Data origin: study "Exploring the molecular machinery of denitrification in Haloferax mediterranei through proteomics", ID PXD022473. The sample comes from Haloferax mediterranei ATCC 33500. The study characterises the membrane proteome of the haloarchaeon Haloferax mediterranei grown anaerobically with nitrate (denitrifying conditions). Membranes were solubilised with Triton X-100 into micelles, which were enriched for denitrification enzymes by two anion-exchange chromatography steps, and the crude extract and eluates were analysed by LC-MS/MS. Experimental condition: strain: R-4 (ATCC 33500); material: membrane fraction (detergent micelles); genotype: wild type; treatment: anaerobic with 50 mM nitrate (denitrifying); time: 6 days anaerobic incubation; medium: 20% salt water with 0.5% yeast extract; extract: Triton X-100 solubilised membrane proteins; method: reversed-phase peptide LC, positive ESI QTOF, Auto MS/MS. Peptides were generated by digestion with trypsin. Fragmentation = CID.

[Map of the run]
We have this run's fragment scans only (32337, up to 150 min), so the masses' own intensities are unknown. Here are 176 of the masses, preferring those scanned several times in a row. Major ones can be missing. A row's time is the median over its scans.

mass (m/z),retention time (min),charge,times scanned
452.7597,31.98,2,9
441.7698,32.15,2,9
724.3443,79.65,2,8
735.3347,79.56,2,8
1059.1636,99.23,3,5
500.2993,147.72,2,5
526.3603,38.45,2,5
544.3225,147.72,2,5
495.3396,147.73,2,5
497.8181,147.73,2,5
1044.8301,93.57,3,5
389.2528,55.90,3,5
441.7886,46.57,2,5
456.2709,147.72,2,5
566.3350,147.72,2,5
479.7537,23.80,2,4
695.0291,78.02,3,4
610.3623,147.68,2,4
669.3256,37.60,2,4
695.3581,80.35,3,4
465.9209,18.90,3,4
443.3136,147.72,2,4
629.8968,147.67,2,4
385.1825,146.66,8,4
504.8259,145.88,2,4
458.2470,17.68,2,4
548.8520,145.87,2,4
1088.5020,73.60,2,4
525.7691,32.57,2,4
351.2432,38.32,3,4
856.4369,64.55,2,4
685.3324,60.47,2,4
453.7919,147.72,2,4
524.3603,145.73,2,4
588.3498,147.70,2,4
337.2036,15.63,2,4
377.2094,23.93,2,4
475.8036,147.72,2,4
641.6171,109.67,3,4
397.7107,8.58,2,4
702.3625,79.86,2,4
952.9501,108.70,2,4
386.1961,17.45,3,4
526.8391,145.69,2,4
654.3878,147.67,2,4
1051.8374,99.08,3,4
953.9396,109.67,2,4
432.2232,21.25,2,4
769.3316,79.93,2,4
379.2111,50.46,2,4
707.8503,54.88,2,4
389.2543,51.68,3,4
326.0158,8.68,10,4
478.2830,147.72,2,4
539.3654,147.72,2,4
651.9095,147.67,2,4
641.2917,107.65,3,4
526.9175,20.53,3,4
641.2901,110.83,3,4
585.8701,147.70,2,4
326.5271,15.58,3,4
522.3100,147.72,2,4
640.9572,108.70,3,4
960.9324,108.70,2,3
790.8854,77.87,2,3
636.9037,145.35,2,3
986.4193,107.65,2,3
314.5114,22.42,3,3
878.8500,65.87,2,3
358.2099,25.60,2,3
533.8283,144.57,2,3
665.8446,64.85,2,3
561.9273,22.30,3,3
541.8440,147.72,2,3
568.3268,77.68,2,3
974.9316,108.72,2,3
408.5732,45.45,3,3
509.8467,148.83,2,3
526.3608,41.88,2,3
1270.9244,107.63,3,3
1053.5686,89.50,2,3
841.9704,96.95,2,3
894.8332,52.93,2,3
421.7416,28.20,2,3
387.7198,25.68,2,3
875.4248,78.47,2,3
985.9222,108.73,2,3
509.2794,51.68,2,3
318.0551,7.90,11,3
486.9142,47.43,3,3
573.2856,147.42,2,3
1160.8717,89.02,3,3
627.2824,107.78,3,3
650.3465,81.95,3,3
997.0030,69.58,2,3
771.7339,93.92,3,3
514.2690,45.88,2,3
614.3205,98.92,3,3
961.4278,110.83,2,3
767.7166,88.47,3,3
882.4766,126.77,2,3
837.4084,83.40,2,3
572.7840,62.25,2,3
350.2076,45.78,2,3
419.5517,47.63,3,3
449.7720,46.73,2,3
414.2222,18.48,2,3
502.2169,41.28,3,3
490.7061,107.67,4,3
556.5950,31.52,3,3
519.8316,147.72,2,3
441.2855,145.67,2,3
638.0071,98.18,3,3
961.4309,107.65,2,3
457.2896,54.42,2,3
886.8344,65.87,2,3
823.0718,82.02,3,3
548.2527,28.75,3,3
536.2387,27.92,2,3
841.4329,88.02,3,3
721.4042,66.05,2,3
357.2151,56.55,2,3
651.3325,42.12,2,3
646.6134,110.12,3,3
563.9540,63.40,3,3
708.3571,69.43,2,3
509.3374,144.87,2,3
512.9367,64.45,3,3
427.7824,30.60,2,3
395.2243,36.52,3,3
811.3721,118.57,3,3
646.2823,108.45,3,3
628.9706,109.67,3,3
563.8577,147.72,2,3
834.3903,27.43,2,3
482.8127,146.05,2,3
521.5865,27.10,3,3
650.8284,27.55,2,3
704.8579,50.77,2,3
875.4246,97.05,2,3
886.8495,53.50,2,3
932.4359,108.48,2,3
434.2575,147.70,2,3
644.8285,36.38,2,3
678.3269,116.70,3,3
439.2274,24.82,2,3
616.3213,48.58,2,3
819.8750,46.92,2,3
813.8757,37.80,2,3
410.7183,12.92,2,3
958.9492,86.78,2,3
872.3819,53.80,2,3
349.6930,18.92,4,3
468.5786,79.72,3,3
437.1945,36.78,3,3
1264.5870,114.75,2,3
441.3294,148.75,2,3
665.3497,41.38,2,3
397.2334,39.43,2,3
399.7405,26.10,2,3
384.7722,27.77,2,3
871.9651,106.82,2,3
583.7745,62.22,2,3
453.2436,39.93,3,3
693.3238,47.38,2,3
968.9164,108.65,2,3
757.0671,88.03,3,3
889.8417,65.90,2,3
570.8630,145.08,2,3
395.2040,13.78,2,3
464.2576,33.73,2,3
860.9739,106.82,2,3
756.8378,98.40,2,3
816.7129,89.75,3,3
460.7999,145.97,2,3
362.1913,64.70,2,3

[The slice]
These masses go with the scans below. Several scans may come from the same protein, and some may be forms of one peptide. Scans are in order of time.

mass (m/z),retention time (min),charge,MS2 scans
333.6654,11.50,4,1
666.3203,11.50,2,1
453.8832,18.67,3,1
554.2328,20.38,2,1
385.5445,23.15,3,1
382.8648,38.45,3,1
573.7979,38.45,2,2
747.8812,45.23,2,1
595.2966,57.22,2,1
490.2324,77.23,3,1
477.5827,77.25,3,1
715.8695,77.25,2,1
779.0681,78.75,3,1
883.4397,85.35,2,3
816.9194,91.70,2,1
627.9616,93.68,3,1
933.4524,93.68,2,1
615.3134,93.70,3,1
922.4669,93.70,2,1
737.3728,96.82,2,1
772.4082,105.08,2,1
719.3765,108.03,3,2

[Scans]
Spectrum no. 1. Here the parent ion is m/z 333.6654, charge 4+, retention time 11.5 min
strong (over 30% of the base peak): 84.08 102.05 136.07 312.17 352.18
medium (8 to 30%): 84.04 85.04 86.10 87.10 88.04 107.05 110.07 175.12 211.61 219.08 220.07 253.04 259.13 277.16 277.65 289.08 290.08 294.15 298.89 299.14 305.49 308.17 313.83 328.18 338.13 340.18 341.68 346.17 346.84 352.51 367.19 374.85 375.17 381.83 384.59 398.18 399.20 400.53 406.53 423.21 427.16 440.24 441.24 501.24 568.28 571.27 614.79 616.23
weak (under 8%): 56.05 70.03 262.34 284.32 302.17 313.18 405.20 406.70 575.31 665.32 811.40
Match: NYDKEEIQHR, probability 99%
From: ABC-type D-xylose/L-arabinose transporter (malK, I3R823)
Assigned peaks: 84.04 -> E-H2O immonium | 84.08 -> K-NH3 immonium | 86.10 -> L/I immonium | 88.04 -> D immonium | 102.05 -> E immonium | 110.07 -> H immonium | 136.07 -> Y immonium | 175.12 -> y1 | 277.16 -> y4++ | 312.17 -> y2 | 313.83 -> y7+++ | 341.68 -> y5++ | 352.18 -> y8+++ | 406.53 -> y9+++ | 423.21 -> y3-NH3 | 440.24 -> y3 | 665.32 -> y5-NH3 | 811.40 -> y6

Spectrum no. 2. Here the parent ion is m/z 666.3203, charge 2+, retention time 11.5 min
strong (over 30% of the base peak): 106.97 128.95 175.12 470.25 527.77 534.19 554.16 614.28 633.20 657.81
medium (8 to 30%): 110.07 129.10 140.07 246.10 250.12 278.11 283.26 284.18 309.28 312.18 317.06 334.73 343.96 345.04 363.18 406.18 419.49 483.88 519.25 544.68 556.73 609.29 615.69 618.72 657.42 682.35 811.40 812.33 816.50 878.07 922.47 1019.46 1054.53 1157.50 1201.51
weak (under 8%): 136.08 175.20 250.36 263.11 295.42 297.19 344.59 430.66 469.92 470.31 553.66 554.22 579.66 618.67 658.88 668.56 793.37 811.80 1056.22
The same neutral mass as scan 1, in a different charge state and at about the same time. The peaks in common include that scan's y1, y2 and y6.
Match: NYDKEEIQHR, probability 99%
From: ABC-type D-xylose/L-arabinose transporter (malK, I3R823)
Assigned peaks: 110.07 -> H immonium | 136.08 -> Y immonium | 175.12 -> y1 | 250.12 -> a2 | 278.11 -> b2 | 312.18 -> y2 | 470.25 -> y7++ | 519.25 -> y8-NH3++ | 527.77 -> y8++ | 609.29 -> y9++ | 657.81 -> p-NH3++ | 682.35 -> y5 | 811.40 -> y6 | 922.47 -> y7-NH3 | 1054.53 -> y8 | 1157.50 -> b9

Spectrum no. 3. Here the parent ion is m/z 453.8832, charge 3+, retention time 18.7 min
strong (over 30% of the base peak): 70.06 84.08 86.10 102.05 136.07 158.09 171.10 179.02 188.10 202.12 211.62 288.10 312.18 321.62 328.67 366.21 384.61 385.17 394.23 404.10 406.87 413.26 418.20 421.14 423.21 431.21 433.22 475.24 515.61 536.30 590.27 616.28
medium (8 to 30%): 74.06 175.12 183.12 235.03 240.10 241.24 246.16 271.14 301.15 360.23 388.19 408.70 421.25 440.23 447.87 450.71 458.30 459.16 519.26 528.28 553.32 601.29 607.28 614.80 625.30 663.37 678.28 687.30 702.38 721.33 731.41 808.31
Match: (fo)-NYDKEEIQHR, probability 85%
From: ABC-type D-xylose/L-arabinose transporter (malK, I3R823)
Assigned peaks: 84.08 -> K-NH3 immonium | 86.10 -> L/I immonium | 102.05 -> E immonium | 136.07 -> Y immonium | 175.12 -> y1 | 288.10 -> b2-H2O | 312.18 -> y2 | 404.10 -> b3-NH3 | 421.14 -> b3 | 423.21 -> y3-NH3 | 440.23 -> y3 | 447.87 -> p-H2O+++ | 519.26 -> y8-NH3++ | 536.30 -> y4-NH3 | 553.32 -> y4 | 678.28 -> b5

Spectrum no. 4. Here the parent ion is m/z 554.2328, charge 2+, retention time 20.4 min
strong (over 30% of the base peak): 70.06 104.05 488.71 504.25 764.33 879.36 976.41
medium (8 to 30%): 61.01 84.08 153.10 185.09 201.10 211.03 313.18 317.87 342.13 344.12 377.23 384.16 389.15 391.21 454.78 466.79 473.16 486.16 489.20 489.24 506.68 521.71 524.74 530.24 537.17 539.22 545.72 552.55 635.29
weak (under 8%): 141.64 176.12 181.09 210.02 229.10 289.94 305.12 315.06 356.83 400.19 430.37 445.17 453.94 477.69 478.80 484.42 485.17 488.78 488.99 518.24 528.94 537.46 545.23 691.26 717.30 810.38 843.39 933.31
Match: MPDEMSGGQR, probability 99%
From: ABC-type D-xylose/L-arabinose transporter (malK, I3R823)
Assigned peaks: 70.06 -> P immonium | 104.05 -> M immonium | 201.10 -> a2 | 229.10 -> b2 | 342.13 -> internal PDE | 344.12 -> b3 | 400.19 -> y4-NH3 | 445.17 -> a4 | 473.16 -> b4 | 488.71 -> y9++ | 504.25 -> y5 | 545.23 -> p-H2O++ | 545.72 -> p-NH3++ | 635.29 -> y6 | 764.33 -> y7 | 879.36 -> y8 | 976.41 -> y9

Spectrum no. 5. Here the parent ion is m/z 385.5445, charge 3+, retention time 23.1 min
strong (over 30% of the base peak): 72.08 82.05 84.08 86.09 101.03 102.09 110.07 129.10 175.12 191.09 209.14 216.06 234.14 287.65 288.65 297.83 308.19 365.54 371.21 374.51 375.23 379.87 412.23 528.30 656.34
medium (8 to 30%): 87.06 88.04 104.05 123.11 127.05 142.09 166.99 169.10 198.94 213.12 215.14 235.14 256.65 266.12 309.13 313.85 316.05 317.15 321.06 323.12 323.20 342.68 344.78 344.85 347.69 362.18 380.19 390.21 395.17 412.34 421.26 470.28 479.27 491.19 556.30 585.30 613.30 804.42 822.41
Match: unidentified

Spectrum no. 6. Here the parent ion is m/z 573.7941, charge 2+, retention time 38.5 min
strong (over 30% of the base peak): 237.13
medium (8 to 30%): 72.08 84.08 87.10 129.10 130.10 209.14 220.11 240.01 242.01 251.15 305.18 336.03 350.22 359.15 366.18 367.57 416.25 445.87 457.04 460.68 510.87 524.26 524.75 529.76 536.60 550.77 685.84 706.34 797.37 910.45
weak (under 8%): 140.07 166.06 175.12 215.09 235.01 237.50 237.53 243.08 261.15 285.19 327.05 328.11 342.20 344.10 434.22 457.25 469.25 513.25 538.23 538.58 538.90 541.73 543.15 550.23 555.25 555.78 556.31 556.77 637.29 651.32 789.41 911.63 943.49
Match: VHLFDTETGK, probability 99%
From: ABC-type D-xylose/L-arabinose transporter (malK, I3R823)
Assigned peaks: 72.08 -> V immonium | 84.08 -> K-NH3 immonium | 129.10 -> y1-H2O | 209.14 -> a2 | 237.13 -> b2 | 305.18 -> y3 | 350.22 -> b3 | 434.22 -> y4 | 524.26 -> y9++ | 524.75 -> y9++ isotope | 797.37 -> y7 | 910.45 -> y8

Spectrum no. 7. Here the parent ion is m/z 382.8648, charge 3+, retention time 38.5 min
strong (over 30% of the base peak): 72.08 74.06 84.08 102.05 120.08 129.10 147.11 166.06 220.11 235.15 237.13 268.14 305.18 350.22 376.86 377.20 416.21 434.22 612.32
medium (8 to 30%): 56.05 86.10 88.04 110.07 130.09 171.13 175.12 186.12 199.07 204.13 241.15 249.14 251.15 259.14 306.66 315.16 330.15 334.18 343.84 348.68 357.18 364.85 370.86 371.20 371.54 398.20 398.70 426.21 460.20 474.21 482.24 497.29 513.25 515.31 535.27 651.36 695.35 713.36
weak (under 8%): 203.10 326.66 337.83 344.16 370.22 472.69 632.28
The same neutral mass as scan 6, in a different charge state and at about the same time. Shared peaks include scan 6's b2, b3, y3 and y4.
Match: VHLFDTETGK, probability 99%
From: ABC-type D-xylose/L-arabinose transporter (malK, I3R823)
Assigned peaks: 72.08 -> V immonium | 74.06 -> y1++ | 84.08 -> K-NH3 immonium | 86.10 -> L/I immonium | 88.04 -> D immonium | 102.05 -> E immonium | 110.07 -> H immonium | 120.08 -> F immonium | 129.10 -> y1-H2O | 130.09 -> y1-NH3 | 147.11 -> y1 | 204.13 -> y2 | 237.13 -> b2 | 249.14 -> b4++ | 259.14 -> y5-H2O++ | 268.14 -> y5++ | 305.18 -> y3 | 306.66 -> b5++ | 350.22 -> b3 | 357.18 -> b6++ | 376.86 -> p-H2O+++ | 377.20 -> p-NH3+++ | 416.21 -> y4-H2O | 434.22 -> y4 | 497.29 -> b4 | 535.27 -> y5 | 612.32 -> b5 | 632.28 -> y6-H2O | 695.35 -> b6-H2O | 713.36 -> b6

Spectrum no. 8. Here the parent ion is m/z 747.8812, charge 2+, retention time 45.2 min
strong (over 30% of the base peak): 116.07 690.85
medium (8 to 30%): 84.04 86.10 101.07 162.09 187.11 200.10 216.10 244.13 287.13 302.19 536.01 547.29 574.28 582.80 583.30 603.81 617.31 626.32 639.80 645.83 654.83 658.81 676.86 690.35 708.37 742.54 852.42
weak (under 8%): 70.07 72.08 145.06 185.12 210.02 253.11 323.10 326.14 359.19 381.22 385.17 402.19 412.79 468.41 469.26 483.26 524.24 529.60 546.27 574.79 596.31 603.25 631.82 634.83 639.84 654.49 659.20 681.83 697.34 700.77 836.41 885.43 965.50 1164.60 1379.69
Match: AISHGIESGIQASGAP, probability 99%
From: ABC-type D-xylose/L-arabinose transporter (malK, I3R823)
Assigned peaks: 70.07 -> P immonium | 84.04 -> E-H2O immonium | 86.10 -> L/I immonium | 101.07 -> Q immonium | 116.07 -> y1 | 187.11 -> y2 | 200.10 -> internal QA | 216.10 -> internal ASG | 244.13 -> y3 | 483.26 -> b10++ | 547.29 -> b11++ | 582.80 -> b12++ | 583.30 -> b12++ isotope | 617.31 -> b13-H2O++ | 626.32 -> b13++ | 645.83 -> b14-H2O++ | 654.83 -> b14++ | 681.83 -> b15-NH3++ | 690.35 -> b15++ | 708.37 -> b7 | 852.42 -> b9 | 965.50 -> b10 | 1164.60 -> b12 | 1379.69 -> b15

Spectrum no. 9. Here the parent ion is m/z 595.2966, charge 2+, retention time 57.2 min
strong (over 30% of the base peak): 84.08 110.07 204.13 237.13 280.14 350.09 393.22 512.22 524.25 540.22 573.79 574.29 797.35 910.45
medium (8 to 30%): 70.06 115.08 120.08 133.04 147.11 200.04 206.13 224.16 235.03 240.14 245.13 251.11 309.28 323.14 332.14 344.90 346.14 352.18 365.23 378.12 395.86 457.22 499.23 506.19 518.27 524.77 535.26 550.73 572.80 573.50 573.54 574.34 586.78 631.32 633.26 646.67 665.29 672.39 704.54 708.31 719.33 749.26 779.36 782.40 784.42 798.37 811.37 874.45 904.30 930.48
Against scan 6, this peptide measures about 43.01 Da heavier. Shared peaks include scan 6's y7, y8 and y9++. Moved by the same mass: that scan's b2 to 280.14, b3 to 393.22.
Match: (carb)-VHLFDTETGK, probability 85%
From: ABC-type D-xylose/L-arabinose transporter (malK, I3R823)
Assigned peaks: 84.08 -> K-NH3 immonium | 110.07 -> H immonium | 115.08 -> a1 | 147.11 -> y1 | 204.13 -> y2 | 280.14 -> b2 | 332.14 -> internal TET | 365.23 -> a3 | 393.22 -> b3 | 524.25 -> y9++ | 535.26 -> y5 | 586.78 -> p-NH3++ | 633.26 -> y6-NH3 | 779.36 -> y7-H2O | 797.35 -> y7 | 910.45 -> y8

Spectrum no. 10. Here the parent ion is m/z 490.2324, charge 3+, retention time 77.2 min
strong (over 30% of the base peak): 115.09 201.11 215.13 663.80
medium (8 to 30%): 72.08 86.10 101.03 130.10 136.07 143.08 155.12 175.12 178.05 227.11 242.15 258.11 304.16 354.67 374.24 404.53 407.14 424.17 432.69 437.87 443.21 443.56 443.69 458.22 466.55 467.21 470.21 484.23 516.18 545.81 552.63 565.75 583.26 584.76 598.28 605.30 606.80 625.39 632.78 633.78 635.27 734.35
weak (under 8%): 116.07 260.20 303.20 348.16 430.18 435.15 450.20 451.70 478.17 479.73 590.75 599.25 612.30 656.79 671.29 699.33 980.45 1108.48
Match: AADVVQLEGMLER + a potassium ion in place of a proton (+37.956 Da) (site open), probability 90%
From: ABC-type D-xylose/L-arabinose transporter (malK, I3R823)
Assigned peaks: 72.08 -> V immonium | 86.10 -> L/I immonium | 115.09 -> a2 | 175.12 -> y1 | 258.11 -> b3 | 304.16 -> y2 | 404.53 -> y10+++ | 443.21 -> y7++ | 466.55 -> y12+++ | 484.23 -> p-H2O+++ | 605.30 -> y5 | 663.80 -> y11++ | 699.33 -> y12++

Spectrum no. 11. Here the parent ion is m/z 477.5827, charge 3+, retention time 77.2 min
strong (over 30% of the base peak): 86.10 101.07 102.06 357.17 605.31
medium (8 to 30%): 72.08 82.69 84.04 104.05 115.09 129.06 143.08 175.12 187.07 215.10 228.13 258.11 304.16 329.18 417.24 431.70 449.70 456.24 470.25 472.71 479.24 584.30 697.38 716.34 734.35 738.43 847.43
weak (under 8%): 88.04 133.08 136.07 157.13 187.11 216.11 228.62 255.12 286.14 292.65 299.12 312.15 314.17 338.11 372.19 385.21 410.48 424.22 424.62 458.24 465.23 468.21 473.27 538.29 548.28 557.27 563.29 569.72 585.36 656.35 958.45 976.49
Compared with scan 10, the neutral mass is about 37.95 Da lighter. Shared peaks include that scan's b3, y1, y2 and y5.
Match: AADVVQLEGMLER, probability 99%
From: ABC-type D-xylose/L-arabinose transporter (malK, I3R823)
Assigned peaks: 72.08 -> V immonium | 84.04 -> E-H2O immonium | 86.10 -> L/I immonium | 88.04 -> D immonium | 101.07 -> Q immonium | 102.06 -> E immonium | 104.05 -> M immonium | 115.09 -> a2 | 175.12 -> y1 | 187.07 -> internal AD | 215.10 -> internal DV | 228.13 -> internal VQ | 258.11 -> b3 | 286.14 -> internal ADV | 304.16 -> y2 | 329.18 -> a4 | 357.17 -> b4 | 385.21 -> internal ADVV | 417.24 -> y3 | 424.22 -> y7++ | 456.24 -> b5 | 479.24 -> y8-H2O++ | 548.28 -> y4 | 584.30 -> b6 | 605.31 -> y5 | 697.38 -> b7 | 716.34 -> y6-H2O | 734.35 -> y6 | 847.43 -> y7 | 958.45 -> y8-NH3

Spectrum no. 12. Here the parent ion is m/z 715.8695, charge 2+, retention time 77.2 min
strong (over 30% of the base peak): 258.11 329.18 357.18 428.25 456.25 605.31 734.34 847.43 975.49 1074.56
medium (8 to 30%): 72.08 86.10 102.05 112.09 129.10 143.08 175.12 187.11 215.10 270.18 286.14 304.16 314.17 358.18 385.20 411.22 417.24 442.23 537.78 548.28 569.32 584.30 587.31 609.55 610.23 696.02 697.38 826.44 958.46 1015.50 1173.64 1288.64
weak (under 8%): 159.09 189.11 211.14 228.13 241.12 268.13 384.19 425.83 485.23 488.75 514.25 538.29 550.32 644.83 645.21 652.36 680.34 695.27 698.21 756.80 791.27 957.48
Same neutral mass as scan 11, at another charge and at about the same time. Recurring here: that scan's b7, y1, y2, y3, y4, y5, y6 and y7.
Match: AADVVQLEGMLER, probability 99%
From: ABC-type D-xylose/L-arabinose transporter (malK, I3R823)
Assigned peaks: 72.08 -> V immonium | 86.10 -> L/I immonium | 102.05 -> E immonium | 112.09 -> R-NH3 immonium | 143.08 -> b2 | 175.12 -> y1 | 187.11 -> internal DV-CO | 215.10 -> internal DV | 228.13 -> internal VQ | 258.11 -> b3 | 286.14 -> internal ADV | 304.16 -> y2 | 314.17 -> internal DVV | 329.18 -> a4 | 357.18 -> b4 | 417.24 -> y3 | 428.25 -> a5 | 442.23 -> internal DVVQ | 456.25 -> b5 | 537.78 -> y9++ | 548.28 -> y4 | 584.30 -> b6 | 587.31 -> y10++ | 605.31 -> y5 | 644.83 -> y11++ | 680.34 -> y12++ | 697.38 -> b7 | 734.34 -> y6 | 826.44 -> b8 | 847.43 -> y7 | 957.48 -> y8-H2O | 958.46 -> y8-NH3 | 975.49 -> y8 | 1074.56 -> y9 | 1173.64 -> y10 | 1288.64 -> y11

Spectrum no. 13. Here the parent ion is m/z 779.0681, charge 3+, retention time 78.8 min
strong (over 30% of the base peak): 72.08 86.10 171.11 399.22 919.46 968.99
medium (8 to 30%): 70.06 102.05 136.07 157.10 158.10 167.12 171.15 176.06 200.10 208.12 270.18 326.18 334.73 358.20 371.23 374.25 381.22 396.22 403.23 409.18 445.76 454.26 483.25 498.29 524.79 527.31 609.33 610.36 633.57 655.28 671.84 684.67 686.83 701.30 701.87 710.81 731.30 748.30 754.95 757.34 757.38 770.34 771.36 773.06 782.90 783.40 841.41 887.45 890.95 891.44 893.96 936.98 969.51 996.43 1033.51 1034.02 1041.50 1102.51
Match: LGVEVGTDVTM(ox)GIRPEDVYLR, probability 90%
From: ABC-type D-xylose/L-arabinose transporter (malK, I3R823)
Assigned peaks: 70.06 -> P immonium | 72.08 -> V immonium | 86.10 -> L/I immonium | 102.05 -> E immonium | 136.07 -> Y immonium | 157.10 -> internal GV | 171.11 -> b2 | 270.18 -> b3 | 381.22 -> b4-H2O | 399.22 -> b4 | 498.29 -> b5 | 609.33 -> y10++ | 773.06 -> p-H2O+++ | 782.90 -> y13++ | 783.40 -> y13++ isotope | 887.45 -> y16-CH4SO++ | 890.95 -> y15++ | 891.44 -> y7 | 919.46 -> y16++ | 968.99 -> y17++ | 1033.51 -> y18++ | 1034.02 -> y18++ isotope

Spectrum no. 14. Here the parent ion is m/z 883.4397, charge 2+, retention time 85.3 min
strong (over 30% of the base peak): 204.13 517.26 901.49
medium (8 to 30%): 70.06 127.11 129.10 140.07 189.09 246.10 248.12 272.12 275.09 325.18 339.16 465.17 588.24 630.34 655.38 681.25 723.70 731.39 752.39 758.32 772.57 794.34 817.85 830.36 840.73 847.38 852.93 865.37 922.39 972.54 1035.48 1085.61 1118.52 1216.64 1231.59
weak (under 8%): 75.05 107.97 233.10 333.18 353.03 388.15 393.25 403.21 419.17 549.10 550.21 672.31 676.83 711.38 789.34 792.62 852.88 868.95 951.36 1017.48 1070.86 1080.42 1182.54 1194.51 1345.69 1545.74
Match: STTMEMIAGLTIPSEGK, probability 99%
From: ABC-type D-xylose/L-arabinose transporter (malK, I3R823)
Assigned peaks: 70.06 -> P immonium | 189.09 -> b2 | 204.13 -> y2 | 233.10 -> internal TM | 272.12 -> b3-H2O | 333.18 -> y3 | 517.26 -> y5 | 630.34 -> y6 | 681.25 -> b6 | 731.39 -> y7 | 794.34 -> b7 | 865.37 -> b8 | 901.49 -> y9 | 922.39 -> b9 | 972.54 -> y10 | 1035.48 -> b10 | 1085.61 -> y11 | 1118.52 -> b11-H2O | 1231.59 -> b12-H2O | 1345.69 -> y13

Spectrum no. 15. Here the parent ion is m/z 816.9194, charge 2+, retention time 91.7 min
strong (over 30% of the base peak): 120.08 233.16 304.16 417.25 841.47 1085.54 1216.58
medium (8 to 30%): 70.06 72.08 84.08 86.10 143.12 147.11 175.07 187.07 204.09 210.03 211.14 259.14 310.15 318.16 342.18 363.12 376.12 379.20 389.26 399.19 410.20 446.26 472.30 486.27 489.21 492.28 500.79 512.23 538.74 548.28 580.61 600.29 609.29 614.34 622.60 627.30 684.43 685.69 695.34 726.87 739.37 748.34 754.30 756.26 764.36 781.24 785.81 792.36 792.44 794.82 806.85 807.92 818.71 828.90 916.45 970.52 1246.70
Match: GVFLMDEPLANLDAK, probability 99%
From: ABC-type D-xylose/L-arabinose transporter (malK, I3R823)
Assigned peaks: 70.06 -> P immonium | 72.08 -> V immonium | 84.08 -> K-NH3 immonium | 86.10 -> L/I immonium | 120.08 -> F immonium | 147.11 -> y1 | 187.07 -> internal DA | 211.14 -> internal PL | 304.16 -> b3 | 389.26 -> a4 | 417.25 -> b4 | 446.26 -> y4 | 548.28 -> b5 | 792.36 -> b7 | 807.92 -> p-H2O++ | 841.47 -> y8 | 970.52 -> y9 | 1085.54 -> y10 | 1216.58 -> y11

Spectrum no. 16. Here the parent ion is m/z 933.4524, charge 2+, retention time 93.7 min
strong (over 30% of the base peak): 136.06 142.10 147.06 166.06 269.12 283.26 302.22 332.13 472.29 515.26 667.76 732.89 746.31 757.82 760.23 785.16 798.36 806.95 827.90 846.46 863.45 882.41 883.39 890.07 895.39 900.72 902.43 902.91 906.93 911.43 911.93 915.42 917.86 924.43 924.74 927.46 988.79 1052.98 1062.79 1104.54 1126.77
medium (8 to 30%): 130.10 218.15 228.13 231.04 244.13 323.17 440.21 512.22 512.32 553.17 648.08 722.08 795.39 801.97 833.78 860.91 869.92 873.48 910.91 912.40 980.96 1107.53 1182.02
Match: NPGVFLMDEPLANLDAK with a sodium ion in place of a proton (+21.982 Da); the site is not settled, probability 30%
From: ABC-type D-xylose/L-arabinose transporter (malK, I3R823), if the peptide is right
Assigned peaks: 218.15 -> y2 | 269.12 -> b3 | 515.26 -> b5 | 827.90 -> y15++ | 863.45 -> y8 | 924.43 -> p-H2O++ | 1107.53 -> y10

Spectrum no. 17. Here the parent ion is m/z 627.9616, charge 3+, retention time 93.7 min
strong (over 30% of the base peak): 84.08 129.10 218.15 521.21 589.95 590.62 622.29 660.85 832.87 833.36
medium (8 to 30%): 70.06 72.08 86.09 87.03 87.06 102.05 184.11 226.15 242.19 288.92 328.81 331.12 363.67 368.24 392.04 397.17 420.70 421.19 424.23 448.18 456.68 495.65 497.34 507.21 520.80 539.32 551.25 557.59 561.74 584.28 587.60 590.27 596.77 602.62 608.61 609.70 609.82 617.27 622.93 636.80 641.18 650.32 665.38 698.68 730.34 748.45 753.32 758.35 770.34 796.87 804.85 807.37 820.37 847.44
Match: no reliable match

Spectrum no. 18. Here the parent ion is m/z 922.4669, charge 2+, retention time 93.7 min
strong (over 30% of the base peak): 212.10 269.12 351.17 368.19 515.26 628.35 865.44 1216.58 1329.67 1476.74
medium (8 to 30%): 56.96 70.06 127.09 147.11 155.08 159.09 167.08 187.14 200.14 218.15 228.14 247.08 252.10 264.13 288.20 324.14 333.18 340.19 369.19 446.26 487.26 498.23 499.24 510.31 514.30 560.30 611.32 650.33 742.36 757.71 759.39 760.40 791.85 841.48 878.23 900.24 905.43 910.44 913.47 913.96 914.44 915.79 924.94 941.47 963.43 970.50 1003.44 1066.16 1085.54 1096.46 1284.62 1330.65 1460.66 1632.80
Compared with scan 15, this peptide measures about 211.10 Da heavier. Recurring here: that scan's y4, y8, y9, y10 and y11. Shifted by that mass: scan 15's b3 to 515.26 (b5 here), b4 to 628.35 (b6 here), b5 to 759.39 (b7 here), b7 to 1003.44 (b9 here).
Match: NPGVFLMDEPLANLDAK, probability 99%
From: ABC-type D-xylose/L-arabinose transporter (malK, I3R823)
Assigned peaks: 70.06 -> P immonium | 127.09 -> internal PG-CO | 155.08 -> internal PG | 200.14 -> y2-H2O | 212.10 -> b2 | 218.15 -> y2 | 252.10 -> b3-NH3 | 269.12 -> b3 | 333.18 -> y3 | 340.19 -> a4 | 351.17 -> b4-NH3 | 368.19 -> b4 | 446.26 -> y4 | 487.26 -> a5 | 498.23 -> b5-NH3 | 514.30 -> internal PGVFL | 515.26 -> b5 | 560.30 -> y5 | 611.32 -> b6-NH3 | 628.35 -> b6 | 742.36 -> b7-NH3 | 759.39 -> b7 | 841.48 -> y8 | 865.44 -> y16++ | 913.47 -> p-H2O++ | 913.96 -> p-NH3++ | 970.50 -> y9 | 1003.44 -> b9 | 1085.54 -> y10 | 1216.58 -> y11 | 1284.62 -> b12 | 1329.67 -> y12 | 1476.74 -> y13 | 1632.80 -> y15

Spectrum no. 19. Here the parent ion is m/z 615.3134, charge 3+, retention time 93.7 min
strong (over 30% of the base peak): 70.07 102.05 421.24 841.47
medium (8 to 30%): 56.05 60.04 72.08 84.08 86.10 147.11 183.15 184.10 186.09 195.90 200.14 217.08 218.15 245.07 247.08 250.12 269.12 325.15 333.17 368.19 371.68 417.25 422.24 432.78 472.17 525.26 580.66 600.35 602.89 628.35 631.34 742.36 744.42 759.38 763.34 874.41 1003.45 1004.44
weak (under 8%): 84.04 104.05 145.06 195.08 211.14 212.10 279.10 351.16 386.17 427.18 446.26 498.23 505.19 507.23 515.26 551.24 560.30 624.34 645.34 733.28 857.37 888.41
Same neutral mass as scan 18, in a different charge state and at about the same time. The peaks in common include scan 18's b5, b6, b7, b9, y2, y4, y5 and y8.
Match: NPGVFLMDEPLANLDAK, probability 99%
From: ABC-type D-xylose/L-arabinose transporter (malK, I3R823)
Assigned peaks: 70.07 -> P immonium | 72.08 -> V immonium | 84.04 -> E-H2O immonium | 84.08 -> K-NH3 immonium | 86.10 -> L/I immonium | 102.05 -> E immonium | 104.05 -> M immonium | 147.11 -> y1 | 184.10 -> a2 | 186.09 -> internal AN | 195.08 -> b2-NH3 | 200.14 -> y2-H2O | 212.10 -> b2 | 218.15 -> y2 | 247.08 -> internal MD | 269.12 -> b3 | 368.19 -> b4 | 417.25 -> internal GVFL | 421.24 -> y8++ | 446.26 -> y4 | 498.23 -> b5-NH3 | 515.26 -> b5 | 560.30 -> y5 | 600.35 -> a6 | 628.35 -> b6 | 631.34 -> y6 | 645.34 -> internal PGVFLM | 742.36 -> b7-NH3 | 744.42 -> y7 | 759.38 -> b7 | 841.47 -> y8 | 857.37 -> b8-NH3 | 874.41 -> b8 | 1003.45 -> b9

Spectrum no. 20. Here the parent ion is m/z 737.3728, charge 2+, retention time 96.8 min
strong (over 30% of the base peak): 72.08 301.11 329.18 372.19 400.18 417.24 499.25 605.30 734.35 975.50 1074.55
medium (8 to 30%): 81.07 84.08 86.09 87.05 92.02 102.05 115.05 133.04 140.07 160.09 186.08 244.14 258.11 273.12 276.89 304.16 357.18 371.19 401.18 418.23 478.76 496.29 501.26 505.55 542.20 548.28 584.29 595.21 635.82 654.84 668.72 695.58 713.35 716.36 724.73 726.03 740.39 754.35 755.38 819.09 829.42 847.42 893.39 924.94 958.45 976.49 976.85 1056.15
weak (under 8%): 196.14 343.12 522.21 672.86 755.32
Relative to scan 11, the neutral mass is about 43.00 Da heavier. Recurring here: scan 11's y2, y3, y4, y5, y6 and y7. Moved by the same mass: that scan's b3 to 301.11, b4 to 400.18, b5 to 499.25, b7 to 740.39.
Match: (carb)-AADVVQLEGMLER, probability 90%
From: ABC-type D-xylose/L-arabinose transporter (malK, I3R823)
Assigned peaks: 72.08 -> V immonium | 86.09 -> L/I immonium | 87.05 -> a1 | 102.05 -> E immonium | 115.05 -> b1 | 186.08 -> b2 | 273.12 -> a3 | 301.11 -> b3 | 304.16 -> y2 | 371.19 -> internal QLE | 372.19 -> a4 | 400.18 -> b4 | 417.24 -> y3 | 499.25 -> b5 | 548.28 -> y4 | 605.30 -> y5 | 635.82 -> y11-H2O++ | 734.35 -> y6 | 740.39 -> b7 | 829.42 -> y7-H2O | 847.42 -> y7 | 958.45 -> y8-NH3 | 975.50 -> y8 | 1074.55 -> y9

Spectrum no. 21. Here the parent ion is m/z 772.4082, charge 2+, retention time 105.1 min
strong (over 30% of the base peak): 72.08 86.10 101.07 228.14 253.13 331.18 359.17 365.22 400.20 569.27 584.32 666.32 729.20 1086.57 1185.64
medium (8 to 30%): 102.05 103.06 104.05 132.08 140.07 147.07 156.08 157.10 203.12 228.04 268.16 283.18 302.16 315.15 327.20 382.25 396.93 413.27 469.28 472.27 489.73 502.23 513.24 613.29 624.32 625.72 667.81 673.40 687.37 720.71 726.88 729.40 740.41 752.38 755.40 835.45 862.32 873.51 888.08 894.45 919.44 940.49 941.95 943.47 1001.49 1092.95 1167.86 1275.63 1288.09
Match: GVAMVFQNIALFPH, probability 99%
From: ABC-type D-xylose/L-arabinose transporter (malK, I3R823)
Assigned peaks: 72.08 -> V immonium | 86.10 -> L/I immonium | 101.07 -> Q immonium | 104.05 -> M immonium | 156.08 -> y1 | 157.10 -> b2 | 228.14 -> b3 | 253.13 -> y2 | 302.16 -> internal VAM | 331.18 -> a4 | 359.17 -> b4 | 400.20 -> y3 | 584.32 -> y5 | 943.47 -> b9-NH3 | 1086.57 -> y9 | 1185.64 -> y10

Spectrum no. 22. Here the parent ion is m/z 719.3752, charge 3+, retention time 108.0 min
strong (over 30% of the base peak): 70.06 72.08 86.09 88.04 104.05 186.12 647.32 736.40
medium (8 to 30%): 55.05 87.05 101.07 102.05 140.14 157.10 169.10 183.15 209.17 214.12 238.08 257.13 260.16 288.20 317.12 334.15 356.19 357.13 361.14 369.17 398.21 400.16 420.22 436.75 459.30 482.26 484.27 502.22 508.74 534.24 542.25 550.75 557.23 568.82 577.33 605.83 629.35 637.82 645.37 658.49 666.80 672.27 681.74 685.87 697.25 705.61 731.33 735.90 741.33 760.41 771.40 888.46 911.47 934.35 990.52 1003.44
Match: unknown

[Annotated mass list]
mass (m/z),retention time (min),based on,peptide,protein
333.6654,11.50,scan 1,NYDKEEIQHR,malK
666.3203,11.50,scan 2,NYDKEEIQHR,malK
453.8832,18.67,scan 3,(fo)-NYDKEEIQHR,malK
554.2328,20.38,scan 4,MPDEMSGGQR,malK
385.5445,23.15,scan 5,not assigned,-
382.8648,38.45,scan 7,VHLFDTETGK,malK
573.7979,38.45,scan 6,VHLFDTETGK,malK
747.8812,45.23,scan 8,AISHGIESGIQASGAP,malK
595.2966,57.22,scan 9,(carb)-VHLFDTETGK,malK
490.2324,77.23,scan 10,"AADVVQLEGMLER and a potassium ion in place of a proton (+37.956 Da), position not fixed by the fragments",malK
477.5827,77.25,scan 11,AADVVQLEGMLER,malK
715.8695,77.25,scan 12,AADVVQLEGMLER,malK
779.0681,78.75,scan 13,LGVEVGTDVTM(ox)GIRPEDVYLR,malK
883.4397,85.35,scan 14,STTMEMIAGLTIPSEGK,malK
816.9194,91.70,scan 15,GVFLMDEPLANLDAK,malK
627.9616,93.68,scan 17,not assigned,-
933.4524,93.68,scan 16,"NPGVFLMDEPLANLDAK, carrying a sodium ion in place of a proton (+21.982 Da) at an undetermined site (only a guess)","malK, if the peptide is right"
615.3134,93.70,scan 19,NPGVFLMDEPLANLDAK,malK
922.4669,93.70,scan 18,NPGVFLMDEPLANLDAK,malK
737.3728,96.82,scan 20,(carb)-AADVVQLEGMLER,malK
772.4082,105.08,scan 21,GVAMVFQNIALFPH,malK
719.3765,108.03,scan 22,not assigned,-

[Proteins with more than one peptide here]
- Scans 1, 2, 3, 4, 6, 7, 8, 9, 10, 11, 12, 13, 14, 15, 18, 19, 20 and 21: 10 peptides of ABC-type D-xylose/L-arabinose transporter (malK, I3R823). These scans cover residues 43-59, 76-89, 104-113, 117-139, 151-167, 265-285 and 362-387 of its 395 residues. Scan 16 may belong here too.